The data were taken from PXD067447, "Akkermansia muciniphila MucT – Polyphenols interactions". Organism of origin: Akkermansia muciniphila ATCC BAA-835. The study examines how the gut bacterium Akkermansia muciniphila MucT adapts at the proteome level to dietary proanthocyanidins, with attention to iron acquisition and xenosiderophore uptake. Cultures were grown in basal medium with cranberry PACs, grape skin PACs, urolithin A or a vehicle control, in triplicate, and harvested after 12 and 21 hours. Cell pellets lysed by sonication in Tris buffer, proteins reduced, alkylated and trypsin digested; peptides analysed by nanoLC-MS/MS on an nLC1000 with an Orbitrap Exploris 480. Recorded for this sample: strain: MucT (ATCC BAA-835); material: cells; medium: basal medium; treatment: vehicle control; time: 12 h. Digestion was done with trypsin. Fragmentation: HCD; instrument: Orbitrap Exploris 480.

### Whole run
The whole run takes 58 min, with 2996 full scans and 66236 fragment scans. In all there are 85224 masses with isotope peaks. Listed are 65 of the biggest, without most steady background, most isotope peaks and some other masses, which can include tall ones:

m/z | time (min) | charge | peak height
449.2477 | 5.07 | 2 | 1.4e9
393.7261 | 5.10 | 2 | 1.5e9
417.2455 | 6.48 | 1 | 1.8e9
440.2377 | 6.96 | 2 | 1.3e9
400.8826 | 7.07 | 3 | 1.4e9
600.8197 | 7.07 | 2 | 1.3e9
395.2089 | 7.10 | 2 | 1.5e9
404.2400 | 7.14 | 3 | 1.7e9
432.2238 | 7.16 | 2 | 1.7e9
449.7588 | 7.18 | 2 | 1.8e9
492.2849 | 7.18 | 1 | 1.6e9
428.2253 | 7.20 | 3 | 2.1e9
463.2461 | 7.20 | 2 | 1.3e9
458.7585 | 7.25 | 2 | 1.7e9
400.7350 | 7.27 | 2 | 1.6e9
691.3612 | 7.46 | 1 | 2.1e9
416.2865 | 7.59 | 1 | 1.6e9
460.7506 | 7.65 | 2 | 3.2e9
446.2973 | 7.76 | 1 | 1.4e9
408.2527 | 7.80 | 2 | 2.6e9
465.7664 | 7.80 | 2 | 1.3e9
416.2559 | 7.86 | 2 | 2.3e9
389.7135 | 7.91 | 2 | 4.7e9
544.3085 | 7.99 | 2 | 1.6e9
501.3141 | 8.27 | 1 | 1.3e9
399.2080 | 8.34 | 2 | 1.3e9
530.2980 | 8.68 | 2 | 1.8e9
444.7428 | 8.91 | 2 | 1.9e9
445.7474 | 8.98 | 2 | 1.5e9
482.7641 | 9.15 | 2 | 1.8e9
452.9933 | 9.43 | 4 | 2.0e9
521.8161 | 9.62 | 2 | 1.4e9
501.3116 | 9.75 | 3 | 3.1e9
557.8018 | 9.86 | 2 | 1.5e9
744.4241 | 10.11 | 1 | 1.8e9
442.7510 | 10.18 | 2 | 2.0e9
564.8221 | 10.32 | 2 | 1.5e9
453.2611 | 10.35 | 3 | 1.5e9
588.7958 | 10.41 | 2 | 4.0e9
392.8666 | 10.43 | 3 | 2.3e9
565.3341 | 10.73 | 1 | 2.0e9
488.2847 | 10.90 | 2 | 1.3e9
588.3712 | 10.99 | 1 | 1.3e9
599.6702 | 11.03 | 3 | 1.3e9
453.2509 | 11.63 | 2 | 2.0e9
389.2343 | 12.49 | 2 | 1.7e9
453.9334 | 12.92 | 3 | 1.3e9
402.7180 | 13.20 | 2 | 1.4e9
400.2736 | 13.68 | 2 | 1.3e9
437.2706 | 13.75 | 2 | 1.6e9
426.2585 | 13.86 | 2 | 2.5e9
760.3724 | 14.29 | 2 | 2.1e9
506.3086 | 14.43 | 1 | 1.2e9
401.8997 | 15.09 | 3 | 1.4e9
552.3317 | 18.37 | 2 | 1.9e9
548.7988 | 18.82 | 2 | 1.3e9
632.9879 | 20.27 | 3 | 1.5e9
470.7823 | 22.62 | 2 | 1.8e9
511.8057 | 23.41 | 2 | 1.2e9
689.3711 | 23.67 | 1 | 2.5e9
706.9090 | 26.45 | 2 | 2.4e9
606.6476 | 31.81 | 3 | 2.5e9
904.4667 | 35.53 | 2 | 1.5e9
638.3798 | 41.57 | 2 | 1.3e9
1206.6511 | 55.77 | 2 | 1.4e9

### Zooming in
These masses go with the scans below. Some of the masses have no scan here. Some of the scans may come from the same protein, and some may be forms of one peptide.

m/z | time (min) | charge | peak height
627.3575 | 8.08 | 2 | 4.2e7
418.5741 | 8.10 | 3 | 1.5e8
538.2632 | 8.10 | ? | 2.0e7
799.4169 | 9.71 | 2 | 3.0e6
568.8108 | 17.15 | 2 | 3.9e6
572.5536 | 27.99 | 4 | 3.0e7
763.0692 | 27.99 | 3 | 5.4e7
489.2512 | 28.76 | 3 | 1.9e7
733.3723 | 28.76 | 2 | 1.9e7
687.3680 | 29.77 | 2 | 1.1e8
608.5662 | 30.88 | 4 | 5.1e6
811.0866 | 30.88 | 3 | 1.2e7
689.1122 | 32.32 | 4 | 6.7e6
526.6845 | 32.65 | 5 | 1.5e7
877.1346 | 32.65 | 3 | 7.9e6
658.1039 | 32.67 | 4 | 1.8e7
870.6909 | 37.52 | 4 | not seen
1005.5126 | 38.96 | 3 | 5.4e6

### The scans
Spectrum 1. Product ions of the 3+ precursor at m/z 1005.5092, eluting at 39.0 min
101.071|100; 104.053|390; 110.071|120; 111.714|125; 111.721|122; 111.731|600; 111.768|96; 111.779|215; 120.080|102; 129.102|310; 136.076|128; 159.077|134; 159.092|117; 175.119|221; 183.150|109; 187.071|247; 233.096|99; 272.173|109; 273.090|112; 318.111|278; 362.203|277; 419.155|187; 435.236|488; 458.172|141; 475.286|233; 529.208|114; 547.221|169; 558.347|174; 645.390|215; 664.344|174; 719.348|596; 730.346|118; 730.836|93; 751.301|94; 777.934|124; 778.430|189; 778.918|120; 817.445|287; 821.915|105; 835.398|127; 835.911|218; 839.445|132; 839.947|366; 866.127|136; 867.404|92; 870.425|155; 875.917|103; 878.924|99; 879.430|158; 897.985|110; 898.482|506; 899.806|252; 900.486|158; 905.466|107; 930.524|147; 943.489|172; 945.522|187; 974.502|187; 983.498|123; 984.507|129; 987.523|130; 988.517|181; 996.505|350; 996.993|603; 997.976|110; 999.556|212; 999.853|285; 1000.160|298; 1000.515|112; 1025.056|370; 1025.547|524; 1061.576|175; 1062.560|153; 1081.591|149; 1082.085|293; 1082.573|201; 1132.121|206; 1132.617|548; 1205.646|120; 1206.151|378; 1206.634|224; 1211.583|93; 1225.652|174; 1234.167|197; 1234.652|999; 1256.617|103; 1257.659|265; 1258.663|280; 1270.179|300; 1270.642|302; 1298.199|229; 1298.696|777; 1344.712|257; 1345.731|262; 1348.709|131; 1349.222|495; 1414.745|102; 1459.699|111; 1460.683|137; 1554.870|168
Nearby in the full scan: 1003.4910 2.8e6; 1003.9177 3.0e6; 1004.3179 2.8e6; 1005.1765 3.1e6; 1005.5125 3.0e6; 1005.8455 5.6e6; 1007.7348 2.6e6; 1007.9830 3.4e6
Candidate: DAMTGAGFTIGGKDHPISPVMLGDAVLSQK at M+1
Assignment confidence: very high
Also possible: none
From: 2-amino-3-ketobutyrate coenzyme A ligase (kbl, B2ULD3)
Labelled peaks: 362.203 is y3+, 475.286 is y4+, 645.390 is y6+, 817.445 is y8+, 930.524 is y9+, 1061.576 is y10+, 1344.712 is y13+, 1554.870 is y15+, 777.934 is y15++, 1025.056 is y20++, 1081.591 is y21++, 1132.121 is y22++, 1205.646 is y23++, 1234.167 is y24++, 1298.199 is y26++, 1348.709 is y27++, 187.071 is b2+, 318.111 is b3+, 419.155 is b4+, 547.221 is b6+, 751.301 is b8+, 730.346 is b15++, 835.398 is b17++, 878.924 is b18++, 129.102 is y1-H2O+, 664.344 is y13-NH3++, 987.523 is y19-H2O++, 1225.652 is y24-NH3++, 458.172 is b5-H2O+, 529.208 is b6-H2O+, 1211.583 is b25-H2O++, 159.077 is a2+, 435.236 is int(HPIS), 101.071 is Imm-Q, 104.053 is Imm-M, 110.071 is Imm-H, 120.080 is Imm-F, 778.430 is y15++ iso1, 879.430 is b18++ iso1, 1082.085 is y21++ iso1, 1132.617 is y22++ iso1, 1206.151 is y23++ iso1, 1298.696 is y26++ iso1, 1349.222 is y27++ iso1

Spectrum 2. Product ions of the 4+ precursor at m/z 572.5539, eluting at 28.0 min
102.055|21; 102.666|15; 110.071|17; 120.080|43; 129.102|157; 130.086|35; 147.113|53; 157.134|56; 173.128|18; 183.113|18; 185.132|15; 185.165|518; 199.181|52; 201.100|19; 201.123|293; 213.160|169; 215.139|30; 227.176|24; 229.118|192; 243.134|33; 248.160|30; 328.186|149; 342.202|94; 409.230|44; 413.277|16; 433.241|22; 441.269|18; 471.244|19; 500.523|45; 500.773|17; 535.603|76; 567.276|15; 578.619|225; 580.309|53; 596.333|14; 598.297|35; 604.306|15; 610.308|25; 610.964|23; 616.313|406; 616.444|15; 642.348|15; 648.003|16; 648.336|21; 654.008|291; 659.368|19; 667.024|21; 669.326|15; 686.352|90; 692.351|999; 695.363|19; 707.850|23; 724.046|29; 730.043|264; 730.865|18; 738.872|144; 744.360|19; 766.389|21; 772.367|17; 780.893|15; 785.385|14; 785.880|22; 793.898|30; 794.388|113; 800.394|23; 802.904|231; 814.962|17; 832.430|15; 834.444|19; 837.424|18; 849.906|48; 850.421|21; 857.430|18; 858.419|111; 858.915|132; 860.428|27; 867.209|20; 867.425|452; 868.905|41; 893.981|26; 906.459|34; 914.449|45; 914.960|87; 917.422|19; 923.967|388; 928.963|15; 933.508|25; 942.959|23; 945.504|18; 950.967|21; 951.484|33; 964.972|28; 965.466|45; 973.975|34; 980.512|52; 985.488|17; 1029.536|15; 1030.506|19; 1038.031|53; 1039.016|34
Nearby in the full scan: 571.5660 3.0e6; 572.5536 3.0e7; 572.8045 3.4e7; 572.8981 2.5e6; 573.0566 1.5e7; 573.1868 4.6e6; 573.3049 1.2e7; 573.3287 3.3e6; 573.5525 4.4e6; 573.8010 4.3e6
Candidate: VLDLLEQSTEARDRVEANTK
Assignment confidence: very high
Also possible: none
From: 2-amino-3-ketobutyrate coenzyme A ligase (kbl, B2ULD3)
Labelled peaks: 147.113 is y1+, 248.160 is y2+, 433.241 is y4+, 409.230 is y7++, 580.309 is y10++, 695.363 is y12++, 738.872 is y13++, 802.904 is y14++, 535.603 is y14+++, 867.425 is y15++, 578.619 is y15+++, 923.967 is y16++, 616.313 is y16+++, 980.512 is y17++, 654.008 is y17+++, 1038.031 is y18++, 692.351 is y18+++, 730.043 is y19+++, 213.160 is b2+, 328.186 is b3+, 441.269 is b4+, 129.102 is y1-H2O+, 130.086 is y1-NH3+, 686.352 is y12-H2O++, 793.898 is y14-H2O++, 794.388 is y14-NH3++, 858.419 is y15-H2O++, 858.915 is y15-NH3++, 914.960 is y16-H2O++, 185.165 is a2+, 413.277 is a4+, 199.181 is int(LL-CO), 201.123 is int(LD-CO), 215.139 is int(LE-CO), 227.176 is int(LL), 229.118 is int(LD), 243.134 is int(LE), 342.202 is int(LDL), 471.244 is int(DLLE), 102.055 is Imm-E

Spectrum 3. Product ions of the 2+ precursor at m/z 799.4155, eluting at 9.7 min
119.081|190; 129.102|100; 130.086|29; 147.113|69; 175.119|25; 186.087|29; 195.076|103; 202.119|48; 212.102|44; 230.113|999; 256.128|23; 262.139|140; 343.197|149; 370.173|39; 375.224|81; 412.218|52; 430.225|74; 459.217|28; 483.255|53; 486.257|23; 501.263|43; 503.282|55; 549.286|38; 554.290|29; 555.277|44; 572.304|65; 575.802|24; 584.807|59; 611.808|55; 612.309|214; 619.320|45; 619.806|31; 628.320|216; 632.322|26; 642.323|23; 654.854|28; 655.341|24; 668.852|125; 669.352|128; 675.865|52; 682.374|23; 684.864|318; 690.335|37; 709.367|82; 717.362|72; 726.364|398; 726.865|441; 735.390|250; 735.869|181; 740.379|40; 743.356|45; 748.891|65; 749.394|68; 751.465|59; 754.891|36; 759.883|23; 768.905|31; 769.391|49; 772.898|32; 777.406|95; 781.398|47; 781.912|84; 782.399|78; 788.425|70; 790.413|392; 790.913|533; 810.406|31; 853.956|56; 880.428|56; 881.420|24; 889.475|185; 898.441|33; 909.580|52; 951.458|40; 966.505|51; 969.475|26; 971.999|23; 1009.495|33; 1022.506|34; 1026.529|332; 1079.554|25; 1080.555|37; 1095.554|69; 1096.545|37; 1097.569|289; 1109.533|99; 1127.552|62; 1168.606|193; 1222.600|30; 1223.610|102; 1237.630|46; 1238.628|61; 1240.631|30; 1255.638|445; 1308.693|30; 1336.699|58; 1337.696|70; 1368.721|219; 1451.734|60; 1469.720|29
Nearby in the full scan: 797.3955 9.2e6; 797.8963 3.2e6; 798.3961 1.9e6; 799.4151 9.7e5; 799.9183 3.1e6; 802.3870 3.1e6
Candidate: TQISAAHTREQLDK
Assignment confidence: very high
Also possible: none
From: 2-amino-3-ketobutyrate coenzyme A ligase (kbl, B2ULD3)
Labelled peaks: 147.113 is y1+, 262.139 is y2+, 375.224 is y3+, 503.282 is y4+, 632.322 is y5+, 788.425 is y6+, 889.475 is y7+, 1026.529 is y8+, 1097.569 is y9+, 549.286 is y9++, 1168.606 is y10+, 584.807 is y10++, 1255.638 is y11+, 628.320 is y11++, 1368.721 is y12+, 684.864 is y12++, 748.891 is y13++, 230.113 is b2+, 343.197 is b3+, 430.225 is b4+, 501.263 is b5+, 572.304 is b6+, 709.367 is b7+, 810.406 is b8+, 966.505 is b9+, 1095.554 is b10+, 1223.610 is b11+, 612.309 is b11++, 1336.699 is b12+, 668.852 is b12++, 1451.734 is b13+, 726.364 is b13++, 129.102 is y1-H2O+, 130.086 is y1-NH3+, 486.257 is y4-NH3+, 1009.495 is y8-NH3+, 1079.554 is y9-H2O+, 575.802 is y10-H2O++, 1237.630 is y11-H2O+, 619.320 is y11-H2O++, 619.806 is y11-NH3++, 675.865 is y12-H2O++, 740.379 is y13-NH3++, 212.102 is b2-H2O+, 412.218 is b4-H2O+, 483.255 is b5-H2O+, 554.290 is b6-H2O+, 555.277 is b6-NH3+, 717.362 is b13-H2O++, 202.119 is a2+, 1308.693 is a12+, 790.413 is prec-H2O++, 790.913 is prec-NH3++, 669.352 is b12++ iso1, 726.865 is b13++ iso1, 749.394 is y13++ iso1, 1238.628 is y11-H2O+ iso1, 1337.696 is b12+ iso1

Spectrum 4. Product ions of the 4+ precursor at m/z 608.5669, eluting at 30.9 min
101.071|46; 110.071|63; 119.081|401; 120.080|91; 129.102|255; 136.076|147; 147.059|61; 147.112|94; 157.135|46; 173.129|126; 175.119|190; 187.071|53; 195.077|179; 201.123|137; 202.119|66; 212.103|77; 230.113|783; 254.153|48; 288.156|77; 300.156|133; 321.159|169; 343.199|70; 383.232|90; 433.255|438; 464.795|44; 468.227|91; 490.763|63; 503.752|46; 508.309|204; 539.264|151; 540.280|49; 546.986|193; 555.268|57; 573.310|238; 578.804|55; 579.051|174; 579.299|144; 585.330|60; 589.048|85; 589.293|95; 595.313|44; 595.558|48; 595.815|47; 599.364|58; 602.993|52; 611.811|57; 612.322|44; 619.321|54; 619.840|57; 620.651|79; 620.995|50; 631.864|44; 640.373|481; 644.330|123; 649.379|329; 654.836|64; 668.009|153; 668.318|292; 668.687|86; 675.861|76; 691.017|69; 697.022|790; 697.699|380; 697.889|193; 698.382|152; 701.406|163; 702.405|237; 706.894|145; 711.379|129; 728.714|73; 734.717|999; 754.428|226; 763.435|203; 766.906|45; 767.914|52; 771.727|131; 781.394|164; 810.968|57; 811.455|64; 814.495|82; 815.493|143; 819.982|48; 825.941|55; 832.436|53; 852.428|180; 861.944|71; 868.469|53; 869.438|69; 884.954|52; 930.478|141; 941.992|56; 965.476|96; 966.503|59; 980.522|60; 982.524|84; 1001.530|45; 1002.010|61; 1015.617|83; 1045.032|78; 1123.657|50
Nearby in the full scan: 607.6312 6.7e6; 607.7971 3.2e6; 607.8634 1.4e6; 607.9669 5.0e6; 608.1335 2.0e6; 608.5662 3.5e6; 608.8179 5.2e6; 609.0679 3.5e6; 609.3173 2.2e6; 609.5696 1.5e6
Relative to scan 3, the neutral mass is about 833.42 Da heavier. The peaks in common include scan 3's b2+, b3+, b9+ and y1+. Moved by the same mass, divided by the ion's charge: scan 3's y11++ to 1045.032 (y18++ here).
Candidate: TQISAAHTREQLDKAIEAFC(pam)K
Assignment confidence: high
Also possible: none
From: 2-amino-3-ketobutyrate coenzyme A ligase (kbl, B2ULD3)
Labelled peaks: 147.112 is y1+, 321.159 is y2+, 468.227 is y3+, 539.264 is y4+, 668.318 is y5+, 781.394 is y6+, 852.428 is y7+, 980.522 is y8+, 490.763 is y8++, 861.944 is y14++, 930.478 is y15++, 620.651 is y15+++, 644.330 is y16+++, 668.009 is y17+++, 1045.032 is y18++, 697.022 is y18+++, 734.717 is y19+++, 230.113 is b2+, 343.199 is b3+, 966.503 is b9+, 825.941 is b15++, 982.524 is b18++, 129.102 is y1-H2O+, 595.815 is y10-H2O++, 212.103 is b2-H2O+, 555.268 is b6-NH3+, 202.119 is a2+, 101.071 is Imm-Q, 110.071 is Imm-H, 120.080 is Imm-F

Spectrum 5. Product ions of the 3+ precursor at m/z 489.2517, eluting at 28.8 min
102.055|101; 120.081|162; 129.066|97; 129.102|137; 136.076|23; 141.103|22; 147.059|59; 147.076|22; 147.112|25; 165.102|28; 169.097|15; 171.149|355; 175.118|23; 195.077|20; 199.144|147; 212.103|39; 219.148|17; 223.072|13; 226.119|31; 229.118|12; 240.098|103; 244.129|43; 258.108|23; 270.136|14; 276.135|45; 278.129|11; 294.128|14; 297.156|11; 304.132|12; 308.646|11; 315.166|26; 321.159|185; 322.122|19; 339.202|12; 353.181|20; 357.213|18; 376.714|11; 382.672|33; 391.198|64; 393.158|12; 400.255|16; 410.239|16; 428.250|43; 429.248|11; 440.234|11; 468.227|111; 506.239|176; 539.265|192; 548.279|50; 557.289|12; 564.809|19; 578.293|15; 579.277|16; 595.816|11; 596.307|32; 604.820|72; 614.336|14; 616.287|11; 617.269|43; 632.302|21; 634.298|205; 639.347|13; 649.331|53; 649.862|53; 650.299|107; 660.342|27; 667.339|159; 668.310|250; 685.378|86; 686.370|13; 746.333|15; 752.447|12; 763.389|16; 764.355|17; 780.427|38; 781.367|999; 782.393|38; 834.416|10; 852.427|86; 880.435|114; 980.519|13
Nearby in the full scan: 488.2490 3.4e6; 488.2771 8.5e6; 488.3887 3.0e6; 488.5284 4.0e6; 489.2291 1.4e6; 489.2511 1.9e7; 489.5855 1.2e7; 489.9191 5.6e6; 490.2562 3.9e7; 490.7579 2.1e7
Compared with scan 4, the neutral mass is about 965.51 Da lighter. The peaks in common include scan 4's y1+, y2+, y3+, y4+, y5+, y7+ and y8+.
Candidate: EQLDKAIEAFC(pam)K
Assignment confidence: high
Also possible: none
From: 2-amino-3-ketobutyrate coenzyme A ligase (kbl, B2ULD3)
Labelled peaks: 147.112 is y1+, 321.159 is y2+, 468.227 is y3+, 539.265 is y4+, 270.136 is y4++, 668.310 is y5+, 391.198 is y6++, 852.427 is y7+, 980.519 is y8+, 548.279 is y9++, 604.820 is y10++, 258.108 is b2+, 129.102 is y1-H2O+, 304.132 is y2-NH3+, 650.299 is y5-H2O+, 834.416 is y7-H2O+, 595.816 is y10-H2O++, 660.342 is y11-NH3++, 240.098 is b2-H2O+, 353.181 is b3-H2O+, 596.307 is b5-H2O+, 667.339 is b6-H2O+, 780.427 is b7-H2O+, 102.055 is a1+, 315.166 is int(DKA), 357.213 is int(LDK), 393.158 is int(AFC(pam)), 428.250 is int(LDKA), 120.081 is Imm-F

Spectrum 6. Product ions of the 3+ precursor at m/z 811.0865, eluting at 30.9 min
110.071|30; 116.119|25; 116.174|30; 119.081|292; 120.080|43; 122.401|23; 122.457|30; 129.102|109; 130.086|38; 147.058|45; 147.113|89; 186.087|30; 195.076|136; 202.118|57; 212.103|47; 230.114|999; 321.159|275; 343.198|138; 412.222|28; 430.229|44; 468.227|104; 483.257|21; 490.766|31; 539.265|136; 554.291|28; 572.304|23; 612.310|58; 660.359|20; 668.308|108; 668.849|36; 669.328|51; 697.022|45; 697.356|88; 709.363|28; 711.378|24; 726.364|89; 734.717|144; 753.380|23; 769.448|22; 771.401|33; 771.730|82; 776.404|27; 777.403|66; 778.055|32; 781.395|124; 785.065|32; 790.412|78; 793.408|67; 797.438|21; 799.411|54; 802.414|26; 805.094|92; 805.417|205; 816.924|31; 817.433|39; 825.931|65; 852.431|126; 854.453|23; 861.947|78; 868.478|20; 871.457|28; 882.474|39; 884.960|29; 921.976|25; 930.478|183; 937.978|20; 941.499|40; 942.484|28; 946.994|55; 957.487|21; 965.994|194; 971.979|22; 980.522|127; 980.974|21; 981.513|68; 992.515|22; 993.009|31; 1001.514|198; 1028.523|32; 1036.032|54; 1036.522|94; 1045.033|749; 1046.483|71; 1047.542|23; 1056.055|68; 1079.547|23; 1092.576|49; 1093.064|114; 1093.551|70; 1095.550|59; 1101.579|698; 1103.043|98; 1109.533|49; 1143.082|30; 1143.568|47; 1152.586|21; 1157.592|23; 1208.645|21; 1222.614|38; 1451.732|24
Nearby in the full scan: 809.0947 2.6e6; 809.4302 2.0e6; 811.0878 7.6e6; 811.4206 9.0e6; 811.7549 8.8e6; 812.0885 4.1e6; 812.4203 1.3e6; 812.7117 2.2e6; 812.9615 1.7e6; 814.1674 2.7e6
The same neutral mass as scan 4, at another charge and at about the same time. Recurring here: that scan's y7+, y8+, y8++, y14++, y15++, y18++, y18+++ and y19+++.
Candidate: TQISAAHTREQLDKAIEAFC(pam)K
Assignment confidence: high
Also possible: none
From: 2-amino-3-ketobutyrate coenzyme A ligase (kbl, B2ULD3)
Labelled peaks: 147.113 is y1+, 321.159 is y2+, 468.227 is y3+, 539.265 is y4+, 668.308 is y5+, 781.395 is y6+, 852.431 is y7+, 980.522 is y8+, 490.766 is y8++, 1208.645 is y10+, 861.947 is y14++, 930.478 is y15++, 965.994 is y16++, 1001.514 is y17++, 1045.033 is y18++, 697.022 is y18+++, 1101.579 is y19++, 734.717 is y19+++, 777.403 is y20+++, 230.114 is b2+, 343.198 is b3+, 430.229 is b4+, 572.304 is b6+, 709.363 is b7+, 1095.550 is b10+, 612.310 is b11++, 668.849 is b12++, 1451.732 is b13+, 726.364 is b13++, 790.412 is b14++, 825.931 is b15++, 882.474 is b16++, 946.994 is b17++, 1056.055 is b19++, 1143.082 is b20++, 129.102 is y1-H2O+, 130.086 is y1-NH3+, 802.414 is y13-H2O++, 957.487 is y16-NH3++, 992.515 is y17-H2O++, 993.009 is y17-NH3++, 1036.032 is y18-H2O++, 1036.522 is y18-NH3++, 1092.576 is y19-H2O++, 1093.064 is y19-NH3++, 212.103 is b2-H2O+, 412.222 is b4-H2O+, 483.257 is b5-H2O+, 554.291 is b6-H2O+, 816.924 is b15-H2O++, 937.978 is b17-H2O++, 1047.542 is b19-NH3++, 202.118 is a2+, 805.417 is prec-NH3+++, 110.071 is Imm-H, 120.080 is Imm-F, 697.356 is y18+++ iso1, 817.433 is b15-H2O++ iso1

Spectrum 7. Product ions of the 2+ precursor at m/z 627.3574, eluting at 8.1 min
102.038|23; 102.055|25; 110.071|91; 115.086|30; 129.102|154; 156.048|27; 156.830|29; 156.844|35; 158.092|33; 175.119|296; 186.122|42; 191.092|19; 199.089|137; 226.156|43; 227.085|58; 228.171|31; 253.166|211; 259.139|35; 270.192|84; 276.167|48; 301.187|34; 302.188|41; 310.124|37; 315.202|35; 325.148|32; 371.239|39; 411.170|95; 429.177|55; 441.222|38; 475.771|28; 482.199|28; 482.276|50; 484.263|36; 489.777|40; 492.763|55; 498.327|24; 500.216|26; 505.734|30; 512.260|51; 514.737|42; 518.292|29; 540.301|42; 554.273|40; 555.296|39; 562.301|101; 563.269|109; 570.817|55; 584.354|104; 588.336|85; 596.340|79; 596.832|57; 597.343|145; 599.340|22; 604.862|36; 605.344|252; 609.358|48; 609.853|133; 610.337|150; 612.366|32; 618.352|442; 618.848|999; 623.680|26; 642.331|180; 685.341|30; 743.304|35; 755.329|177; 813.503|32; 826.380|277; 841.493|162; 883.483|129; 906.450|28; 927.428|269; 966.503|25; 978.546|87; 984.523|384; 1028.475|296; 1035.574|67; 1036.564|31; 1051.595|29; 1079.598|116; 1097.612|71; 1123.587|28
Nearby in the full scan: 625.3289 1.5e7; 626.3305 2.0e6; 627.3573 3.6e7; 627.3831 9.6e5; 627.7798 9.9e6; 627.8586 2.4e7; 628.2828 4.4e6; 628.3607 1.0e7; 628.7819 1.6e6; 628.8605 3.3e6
Candidate: IRTQISAAHTR
Assignment confidence: very high
Also possible: none
From: 2-amino-3-ketobutyrate coenzyme A ligase (kbl, B2ULD3)
Labelled peaks: 175.119 is y1+, 276.167 is y2+, 484.263 is y4+, 555.296 is y5+, 642.331 is y6+, 883.483 is y8+, 984.523 is y9+, 492.763 is y9++, 570.817 is y10++, 270.192 is b2+, 371.239 is b3+, 841.493 is b8+, 978.546 is b9+, 489.777 is b9++, 1079.598 is b10+, 540.301 is b10++, 158.092 is y1-NH3+, 259.139 is y2-NH3+, 966.503 is y9-H2O+, 1123.587 is y10-NH3+, 562.301 is y10-NH3++, 253.166 is b2-NH3+, 482.276 is b4-NH3+, 1051.595 is a10+, 618.352 is prec-H2O++, 618.848 is prec-NH3++, 110.071 is Imm-H

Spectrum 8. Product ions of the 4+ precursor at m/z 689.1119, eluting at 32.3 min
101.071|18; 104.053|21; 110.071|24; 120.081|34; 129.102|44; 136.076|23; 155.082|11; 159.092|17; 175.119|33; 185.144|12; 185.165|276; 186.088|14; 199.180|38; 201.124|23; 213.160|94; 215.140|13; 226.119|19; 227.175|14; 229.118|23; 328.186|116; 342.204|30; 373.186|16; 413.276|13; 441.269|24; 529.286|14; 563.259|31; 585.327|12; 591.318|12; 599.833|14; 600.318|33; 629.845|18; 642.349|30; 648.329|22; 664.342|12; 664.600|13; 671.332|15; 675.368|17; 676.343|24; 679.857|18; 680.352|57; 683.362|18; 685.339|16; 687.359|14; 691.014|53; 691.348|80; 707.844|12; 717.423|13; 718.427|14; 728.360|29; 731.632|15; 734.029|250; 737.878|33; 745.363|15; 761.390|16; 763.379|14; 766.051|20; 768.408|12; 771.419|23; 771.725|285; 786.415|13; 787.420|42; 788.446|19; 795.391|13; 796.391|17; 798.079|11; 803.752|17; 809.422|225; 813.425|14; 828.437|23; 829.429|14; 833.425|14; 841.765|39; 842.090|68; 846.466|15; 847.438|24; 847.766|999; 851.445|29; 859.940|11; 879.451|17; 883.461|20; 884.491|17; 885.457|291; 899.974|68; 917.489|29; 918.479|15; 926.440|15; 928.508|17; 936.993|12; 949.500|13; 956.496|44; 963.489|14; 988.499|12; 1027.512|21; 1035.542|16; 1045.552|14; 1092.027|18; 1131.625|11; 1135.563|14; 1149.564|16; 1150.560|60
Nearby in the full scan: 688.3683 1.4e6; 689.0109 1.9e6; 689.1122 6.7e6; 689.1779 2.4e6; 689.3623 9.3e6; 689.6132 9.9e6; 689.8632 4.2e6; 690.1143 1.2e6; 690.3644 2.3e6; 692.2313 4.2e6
Compared with scan 2, the neutral mass is about 466.23 Da heavier. Recurring here: that scan's b2+, b3+ and b4+. Moved by the same mass, divided by the ion's charge: that scan's y7++ to 642.349 (y10++ here), y10++ to 813.425 (y13++ here), y14+++ to 691.014 (y17+++ here), y15+++ to 734.029 (y18+++ here), y16+++ to 771.725 (y19+++ here).
Candidate: VLDLLEQSTEARDRVEANTKYFR
Assignment confidence: very high
Also possible: none
From: 2-amino-3-ketobutyrate coenzyme A ligase (kbl, B2ULD3)
Labelled peaks: 175.119 is y1+, 828.437 is y6+, 642.349 is y10++, 813.425 is y13++, 648.329 is y16+++, 691.014 is y17+++, 734.029 is y18+++, 771.725 is y19+++, 809.422 is y20+++, 847.766 is y21+++, 885.457 is y22+++, 664.342 is y22++++, 213.160 is b2+, 328.186 is b3+, 441.269 is b4+, 691.348 is y11-NH3++, 1027.512 is y17-NH3++, 1092.027 is y18-NH3++, 185.165 is a2+, 413.276 is a4+, 918.479 is prec+++, 186.088 is int(AN), 199.180 is int(LL-CO), 201.124 is int(LD-CO), 227.175 is int(LL), 229.118 is int(LD), 342.204 is int(LDL), 101.071 is Imm-Q, 120.081 is Imm-F, 136.076 is Imm-Y

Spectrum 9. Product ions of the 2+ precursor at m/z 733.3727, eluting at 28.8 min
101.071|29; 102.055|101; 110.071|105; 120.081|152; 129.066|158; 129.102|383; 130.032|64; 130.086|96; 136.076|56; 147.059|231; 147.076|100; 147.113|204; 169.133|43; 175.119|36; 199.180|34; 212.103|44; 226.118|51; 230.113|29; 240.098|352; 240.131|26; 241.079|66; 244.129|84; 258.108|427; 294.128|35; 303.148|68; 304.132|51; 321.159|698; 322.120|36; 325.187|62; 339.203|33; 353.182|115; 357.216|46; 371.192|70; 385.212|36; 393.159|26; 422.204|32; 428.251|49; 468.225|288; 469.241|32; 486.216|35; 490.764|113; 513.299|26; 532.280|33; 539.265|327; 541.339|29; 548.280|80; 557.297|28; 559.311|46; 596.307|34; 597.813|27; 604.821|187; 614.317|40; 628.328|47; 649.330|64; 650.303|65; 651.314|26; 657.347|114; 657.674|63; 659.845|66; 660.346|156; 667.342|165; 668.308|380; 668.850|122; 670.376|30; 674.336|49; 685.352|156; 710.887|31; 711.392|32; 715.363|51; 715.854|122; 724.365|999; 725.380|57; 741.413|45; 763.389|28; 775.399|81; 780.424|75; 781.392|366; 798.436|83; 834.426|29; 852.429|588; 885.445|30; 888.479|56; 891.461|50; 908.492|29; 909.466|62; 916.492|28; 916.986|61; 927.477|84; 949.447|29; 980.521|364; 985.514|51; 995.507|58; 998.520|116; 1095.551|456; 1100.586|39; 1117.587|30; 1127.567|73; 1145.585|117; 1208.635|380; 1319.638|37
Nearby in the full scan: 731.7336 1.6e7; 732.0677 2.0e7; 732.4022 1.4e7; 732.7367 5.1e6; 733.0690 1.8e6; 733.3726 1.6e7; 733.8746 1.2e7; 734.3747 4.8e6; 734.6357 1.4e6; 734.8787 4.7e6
The same neutral mass as scan 5, in a different charge state and at about the same time. Recurring here: that scan's y2+, y3+, y4+, y5+, y7+, y8+, y9++ and y10++.
Candidate: EQLDKAIEAFC(pam)K
Assignment confidence: high
Also possible: none
From: 2-amino-3-ketobutyrate coenzyme A ligase (kbl, B2ULD3)
Labelled peaks: 147.113 is y1+, 321.159 is y2+, 468.225 is y3+, 539.265 is y4+, 668.308 is y5+, 781.392 is y6+, 852.429 is y7+, 980.521 is y8+, 490.764 is y8++, 1095.551 is y9+, 548.280 is y9++, 1208.635 is y10+, 604.821 is y10++, 668.850 is y11++, 258.108 is b2+, 371.192 is b3+, 486.216 is b4+, 614.317 is b5+, 685.352 is b6+, 798.436 is b7+, 927.477 is b8+, 998.520 is b9+, 1145.585 is b10+, 1319.638 is b11+, 129.102 is y1-H2O+, 130.086 is y1-NH3+, 303.148 is y2-H2O+, 304.132 is y2-NH3+, 650.303 is y5-H2O+, 834.426 is y7-H2O+, 659.845 is y11-H2O++, 240.098 is b2-H2O+, 241.079 is b2-NH3+, 353.182 is b3-H2O+, 596.307 is b5-H2O+, 667.342 is b6-H2O+, 780.424 is b7-H2O+, 909.466 is b8-H2O+, 1127.567 is b10-H2O+, 651.314 is b11-H2O++, 102.055 is a1+, 230.113 is a2+, 1117.587 is a10+, 724.365 is prec-H2O++, 244.129 is int(DK), 294.128 is int(FC(pam)-CO), 322.120 is int(FC(pam)), 393.159 is int(AFC(pam)), 428.251 is int(LDKA), 101.071 is Imm-Q, 120.081 is Imm-F

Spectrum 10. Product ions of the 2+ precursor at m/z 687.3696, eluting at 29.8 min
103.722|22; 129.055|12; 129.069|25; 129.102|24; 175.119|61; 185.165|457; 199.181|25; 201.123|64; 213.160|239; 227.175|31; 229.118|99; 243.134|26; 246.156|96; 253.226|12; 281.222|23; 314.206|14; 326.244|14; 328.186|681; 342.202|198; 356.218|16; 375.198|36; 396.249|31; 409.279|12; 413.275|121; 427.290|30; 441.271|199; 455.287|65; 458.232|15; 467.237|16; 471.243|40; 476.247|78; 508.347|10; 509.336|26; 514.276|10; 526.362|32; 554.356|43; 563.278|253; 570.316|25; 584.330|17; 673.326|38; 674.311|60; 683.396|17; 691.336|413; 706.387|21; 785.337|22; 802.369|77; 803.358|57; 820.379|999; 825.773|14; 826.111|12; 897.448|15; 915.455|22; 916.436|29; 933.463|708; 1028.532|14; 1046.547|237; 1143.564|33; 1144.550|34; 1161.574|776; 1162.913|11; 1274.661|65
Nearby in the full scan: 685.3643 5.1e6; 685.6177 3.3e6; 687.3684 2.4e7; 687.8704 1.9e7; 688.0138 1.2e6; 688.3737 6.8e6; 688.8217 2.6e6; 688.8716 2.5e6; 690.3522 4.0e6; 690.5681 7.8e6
Against scan 2, the neutral mass is about 913.46 Da lighter. The peaks in common include scan 2's b2+, b3+ and b4+. Shifted by that mass, divided by the ion's charge: scan 2's y16++ to 467.237 (y8++ here).
Candidate: VLDLLEQSTEAR
Assignment confidence: very high
Also possible: none
From: 2-amino-3-ketobutyrate coenzyme A ligase (kbl, B2ULD3)
Labelled peaks: 175.119 is y1+, 246.156 is y2+, 375.198 is y3+, 476.247 is y4+, 563.278 is y5+, 691.336 is y6+, 820.379 is y7+, 933.463 is y8+, 467.237 is y8++, 1046.547 is y9+, 1161.574 is y10+, 1274.661 is y11+, 213.160 is b2+, 328.186 is b3+, 441.271 is b4+, 554.356 is b5+, 683.396 is b6+, 458.232 is y4-H2O+, 673.326 is y6-H2O+, 674.311 is y6-NH3+, 802.369 is y7-H2O+, 803.358 is y7-NH3+, 915.455 is y8-H2O+, 916.436 is y8-NH3+, 1028.532 is y9-H2O+, 1143.564 is y10-H2O+, 1144.550 is y10-NH3+, 185.165 is a2+, 413.275 is a4+, 526.362 is a5+, 199.181 is int(LL-CO), 201.123 is int(LD-CO), 227.175 is int(LL), 229.118 is int(LD), 243.134 is int(LE), 342.202 is int(LDL), 356.218 is int(LLE), 455.287 is int(LDLL), 471.243 is int(DLLE)

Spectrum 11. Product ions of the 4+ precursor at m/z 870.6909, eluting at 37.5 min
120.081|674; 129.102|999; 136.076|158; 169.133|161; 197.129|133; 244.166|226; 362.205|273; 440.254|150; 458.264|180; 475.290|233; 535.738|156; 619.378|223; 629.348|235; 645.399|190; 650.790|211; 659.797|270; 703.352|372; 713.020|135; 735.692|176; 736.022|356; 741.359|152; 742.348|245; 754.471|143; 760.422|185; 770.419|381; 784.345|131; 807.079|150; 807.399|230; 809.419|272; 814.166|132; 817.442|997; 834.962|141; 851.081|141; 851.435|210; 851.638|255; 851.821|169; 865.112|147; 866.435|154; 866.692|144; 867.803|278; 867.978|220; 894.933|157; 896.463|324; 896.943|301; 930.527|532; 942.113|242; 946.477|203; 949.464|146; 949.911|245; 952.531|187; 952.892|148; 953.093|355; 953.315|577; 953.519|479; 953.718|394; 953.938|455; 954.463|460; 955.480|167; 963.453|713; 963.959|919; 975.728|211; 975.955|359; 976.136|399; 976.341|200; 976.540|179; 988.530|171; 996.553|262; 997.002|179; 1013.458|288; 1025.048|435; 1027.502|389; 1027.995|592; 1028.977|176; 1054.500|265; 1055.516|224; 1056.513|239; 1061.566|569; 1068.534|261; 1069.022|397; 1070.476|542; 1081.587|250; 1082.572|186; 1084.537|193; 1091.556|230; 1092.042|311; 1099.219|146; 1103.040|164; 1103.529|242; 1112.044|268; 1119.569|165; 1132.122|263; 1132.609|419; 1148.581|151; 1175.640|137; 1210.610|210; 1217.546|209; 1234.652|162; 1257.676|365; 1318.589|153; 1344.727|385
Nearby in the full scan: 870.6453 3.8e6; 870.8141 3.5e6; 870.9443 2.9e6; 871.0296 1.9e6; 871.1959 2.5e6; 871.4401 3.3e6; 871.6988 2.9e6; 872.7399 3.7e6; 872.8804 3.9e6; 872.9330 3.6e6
Candidate: YFRDAMTGAGFTIGGKDHPISPVMLGDAVLSQK
Assignment confidence: very high
Also possible: none
From: 2-amino-3-ketobutyrate coenzyme A ligase (kbl, B2ULD3)
Labelled peaks: 362.205 is y3+, 475.290 is y4+, 645.399 is y6+, 760.422 is y7+, 817.442 is y8+, 930.527 is y9+, 1061.566 is y10+, 1257.676 is y12+, 629.348 is y12++, 1344.727 is y13+, 1025.048 is y20++, 1081.587 is y21++, 1132.122 is y22++, 784.345 is b6+, 1013.458 is b9+, 1070.476 is b10+, 535.738 is b10++, 1217.546 is b11+, 1318.589 is b12+, 659.797 is b12++, 894.933 is b17++, 963.453 is b18++, 1068.534 is b20++, 1112.044 is b21++, 807.079 is b23+++, 129.102 is y1-H2O+, 458.264 is y4-NH3+, 650.790 is b12-H2O++, 954.463 is b18-H2O++, 1103.040 is b21-H2O++, 1103.529 is b21-NH3++, 866.435 is prec-NH3++++, 120.081 is Imm-F, 136.076 is Imm-Y, 866.692 is prec-NH3++++ iso1, 963.959 is b18++ iso1

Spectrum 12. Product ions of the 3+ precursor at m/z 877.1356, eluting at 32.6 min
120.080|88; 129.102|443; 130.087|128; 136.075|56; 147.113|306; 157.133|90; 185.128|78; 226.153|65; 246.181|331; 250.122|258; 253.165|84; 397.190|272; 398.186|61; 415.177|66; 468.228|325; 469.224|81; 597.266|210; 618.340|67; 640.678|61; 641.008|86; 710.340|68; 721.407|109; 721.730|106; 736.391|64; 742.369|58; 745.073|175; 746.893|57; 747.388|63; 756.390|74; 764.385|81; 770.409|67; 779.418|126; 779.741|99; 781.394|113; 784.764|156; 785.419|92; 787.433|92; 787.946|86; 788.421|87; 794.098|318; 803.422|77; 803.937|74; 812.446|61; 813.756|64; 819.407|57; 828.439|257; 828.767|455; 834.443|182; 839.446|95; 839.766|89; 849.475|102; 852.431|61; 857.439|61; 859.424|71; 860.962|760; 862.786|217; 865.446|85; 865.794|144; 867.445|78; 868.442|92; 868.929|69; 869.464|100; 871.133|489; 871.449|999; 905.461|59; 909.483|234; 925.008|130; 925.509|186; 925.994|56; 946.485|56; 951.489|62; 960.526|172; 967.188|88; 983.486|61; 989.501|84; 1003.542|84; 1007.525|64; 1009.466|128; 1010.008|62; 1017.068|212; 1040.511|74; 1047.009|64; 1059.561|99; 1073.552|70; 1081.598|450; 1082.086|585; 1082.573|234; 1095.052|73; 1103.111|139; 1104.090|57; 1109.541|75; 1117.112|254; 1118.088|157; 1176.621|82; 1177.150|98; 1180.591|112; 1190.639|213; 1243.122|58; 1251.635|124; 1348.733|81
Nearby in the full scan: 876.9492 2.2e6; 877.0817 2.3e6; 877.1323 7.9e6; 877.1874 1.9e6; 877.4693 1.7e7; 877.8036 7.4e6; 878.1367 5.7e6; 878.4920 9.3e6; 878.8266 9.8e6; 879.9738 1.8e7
Compared with scan 4, the neutral mass is about 198.15 Da heavier. Recurring here: scan 4's y1+. Shifted by that mass, divided by the ion's charge: scan 4's b15++ to 925.008 (b16++ here), b18++ to 1081.598 (b19++ here).
Candidate: IRTQISAAHTREQLDKAIEAFCK
Assignment confidence: very high
Also possible: none
From: 2-amino-3-ketobutyrate coenzyme A ligase (kbl, B2ULD3)
Labelled peaks: 147.113 is y1+, 250.122 is y2+, 397.190 is y3+, 468.228 is y4+, 597.266 is y5+, 710.340 is y6+, 781.394 is y7+, 909.483 is y8+, 1180.591 is y21++, 618.340 is b11++, 746.893 is b13++, 860.962 is b15++, 925.008 is b16++, 960.526 is b17++, 1017.068 is b18++, 1081.598 is b19++, 1117.112 is b20++, 1190.639 is b21++, 129.102 is y1-H2O+, 130.087 is y1-NH3+, 253.165 is b2-NH3+, 852.431 is b15-NH3++, 871.133 is prec-H2O+++, 871.449 is prec-NH3+++, 157.133 is int(AI-CO), 185.128 is int(AI), 120.080 is Imm-F, 747.388 is b13++ iso1, 925.509 is b16++ iso1

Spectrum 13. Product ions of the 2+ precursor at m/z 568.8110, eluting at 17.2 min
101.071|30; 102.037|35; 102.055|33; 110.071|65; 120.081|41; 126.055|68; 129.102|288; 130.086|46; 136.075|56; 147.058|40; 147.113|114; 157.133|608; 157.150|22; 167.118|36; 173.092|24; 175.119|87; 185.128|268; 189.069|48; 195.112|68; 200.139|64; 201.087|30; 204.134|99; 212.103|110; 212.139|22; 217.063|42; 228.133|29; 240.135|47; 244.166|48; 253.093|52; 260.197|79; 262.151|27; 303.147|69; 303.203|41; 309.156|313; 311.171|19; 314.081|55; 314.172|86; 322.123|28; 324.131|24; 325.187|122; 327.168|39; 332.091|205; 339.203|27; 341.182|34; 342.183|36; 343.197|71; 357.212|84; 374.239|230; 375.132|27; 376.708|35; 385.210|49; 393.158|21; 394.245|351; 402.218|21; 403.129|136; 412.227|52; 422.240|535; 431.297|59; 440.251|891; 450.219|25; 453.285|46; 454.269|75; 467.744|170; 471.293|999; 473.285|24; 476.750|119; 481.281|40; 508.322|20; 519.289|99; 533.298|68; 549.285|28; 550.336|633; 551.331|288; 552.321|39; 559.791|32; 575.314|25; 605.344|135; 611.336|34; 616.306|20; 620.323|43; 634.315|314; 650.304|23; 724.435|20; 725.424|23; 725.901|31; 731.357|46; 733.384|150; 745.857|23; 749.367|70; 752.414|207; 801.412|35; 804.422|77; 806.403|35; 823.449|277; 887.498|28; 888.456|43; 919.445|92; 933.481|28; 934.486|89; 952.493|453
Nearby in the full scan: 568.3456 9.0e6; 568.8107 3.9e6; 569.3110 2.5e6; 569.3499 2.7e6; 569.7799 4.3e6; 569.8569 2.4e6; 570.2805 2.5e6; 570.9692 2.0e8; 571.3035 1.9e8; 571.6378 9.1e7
Candidate: AIEAFC(pam)KVGK
Assignment confidence: high
Also possible: none
From: 2-amino-3-ketobutyrate coenzyme A ligase (kbl, B2ULD3)
Labelled peaks: 147.113 is y1+, 204.134 is y2+, 303.203 is y3+, 431.297 is y4+, 605.344 is y5+, 752.414 is y6+, 376.708 is y6++, 823.449 is y7+, 412.227 is y7++, 952.493 is y8+, 476.750 is y8++, 185.128 is b2+, 314.172 is b3+, 385.210 is b4+, 933.481 is b8+, 129.102 is y1-H2O+, 130.086 is y1-NH3+, 934.486 is y8-H2O+, 467.744 is y8-H2O++, 167.118 is b2-H2O+, 157.133 is a2+, 357.212 is a4+, 393.158 is int(AFC(pam)), 402.218 is int(C(pam)KV), 450.219 is int(FC(pam)K), 549.285 is int(FC(pam)KV), 102.055 is Imm-E, 120.081 is Imm-F

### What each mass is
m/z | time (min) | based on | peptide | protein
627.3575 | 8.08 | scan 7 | IRTQISAAHTR | kbl
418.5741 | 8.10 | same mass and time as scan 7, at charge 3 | IRTQISAAHTR | kbl
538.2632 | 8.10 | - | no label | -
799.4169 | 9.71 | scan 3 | TQISAAHTREQLDK | kbl
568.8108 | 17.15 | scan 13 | AIEAFC(pam)KVGK | kbl
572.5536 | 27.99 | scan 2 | VLDLLEQSTEARDRVEANTK | kbl
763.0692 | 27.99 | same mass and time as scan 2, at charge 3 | VLDLLEQSTEARDRVEANTK | kbl
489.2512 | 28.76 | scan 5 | EQLDKAIEAFC(pam)K | kbl
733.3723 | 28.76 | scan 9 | EQLDKAIEAFC(pam)K | kbl
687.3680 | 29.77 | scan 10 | VLDLLEQSTEAR | kbl
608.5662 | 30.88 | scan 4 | TQISAAHTREQLDKAIEAFC(pam)K | kbl
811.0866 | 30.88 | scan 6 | TQISAAHTREQLDKAIEAFC(pam)K | kbl
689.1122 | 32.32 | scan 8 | VLDLLEQSTEARDRVEANTKYFR | kbl
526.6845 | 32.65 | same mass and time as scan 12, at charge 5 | IRTQISAAHTREQLDKAIEAFCK | kbl
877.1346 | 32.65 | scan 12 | IRTQISAAHTREQLDKAIEAFCK | kbl
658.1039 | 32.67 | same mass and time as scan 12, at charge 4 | IRTQISAAHTREQLDKAIEAFCK | kbl
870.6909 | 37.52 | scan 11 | YFRDAMTGAGFTIGGKDHPISPVMLGDAVLSQK | kbl
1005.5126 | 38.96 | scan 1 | DAMTGAGFTIGGKDHPISPVMLGDAVLSQK at M+1 | kbl

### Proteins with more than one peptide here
- Scans 1, 2, 3, 4, 5, 6, 7, 8, 9, 10, 11, 12 and 13: 11 peptides of 2-amino-3-ketobutyrate coenzyme A ligase (kbl, B2ULD3). These scans cover residues 289-341 and 368-393 of its 399 residues.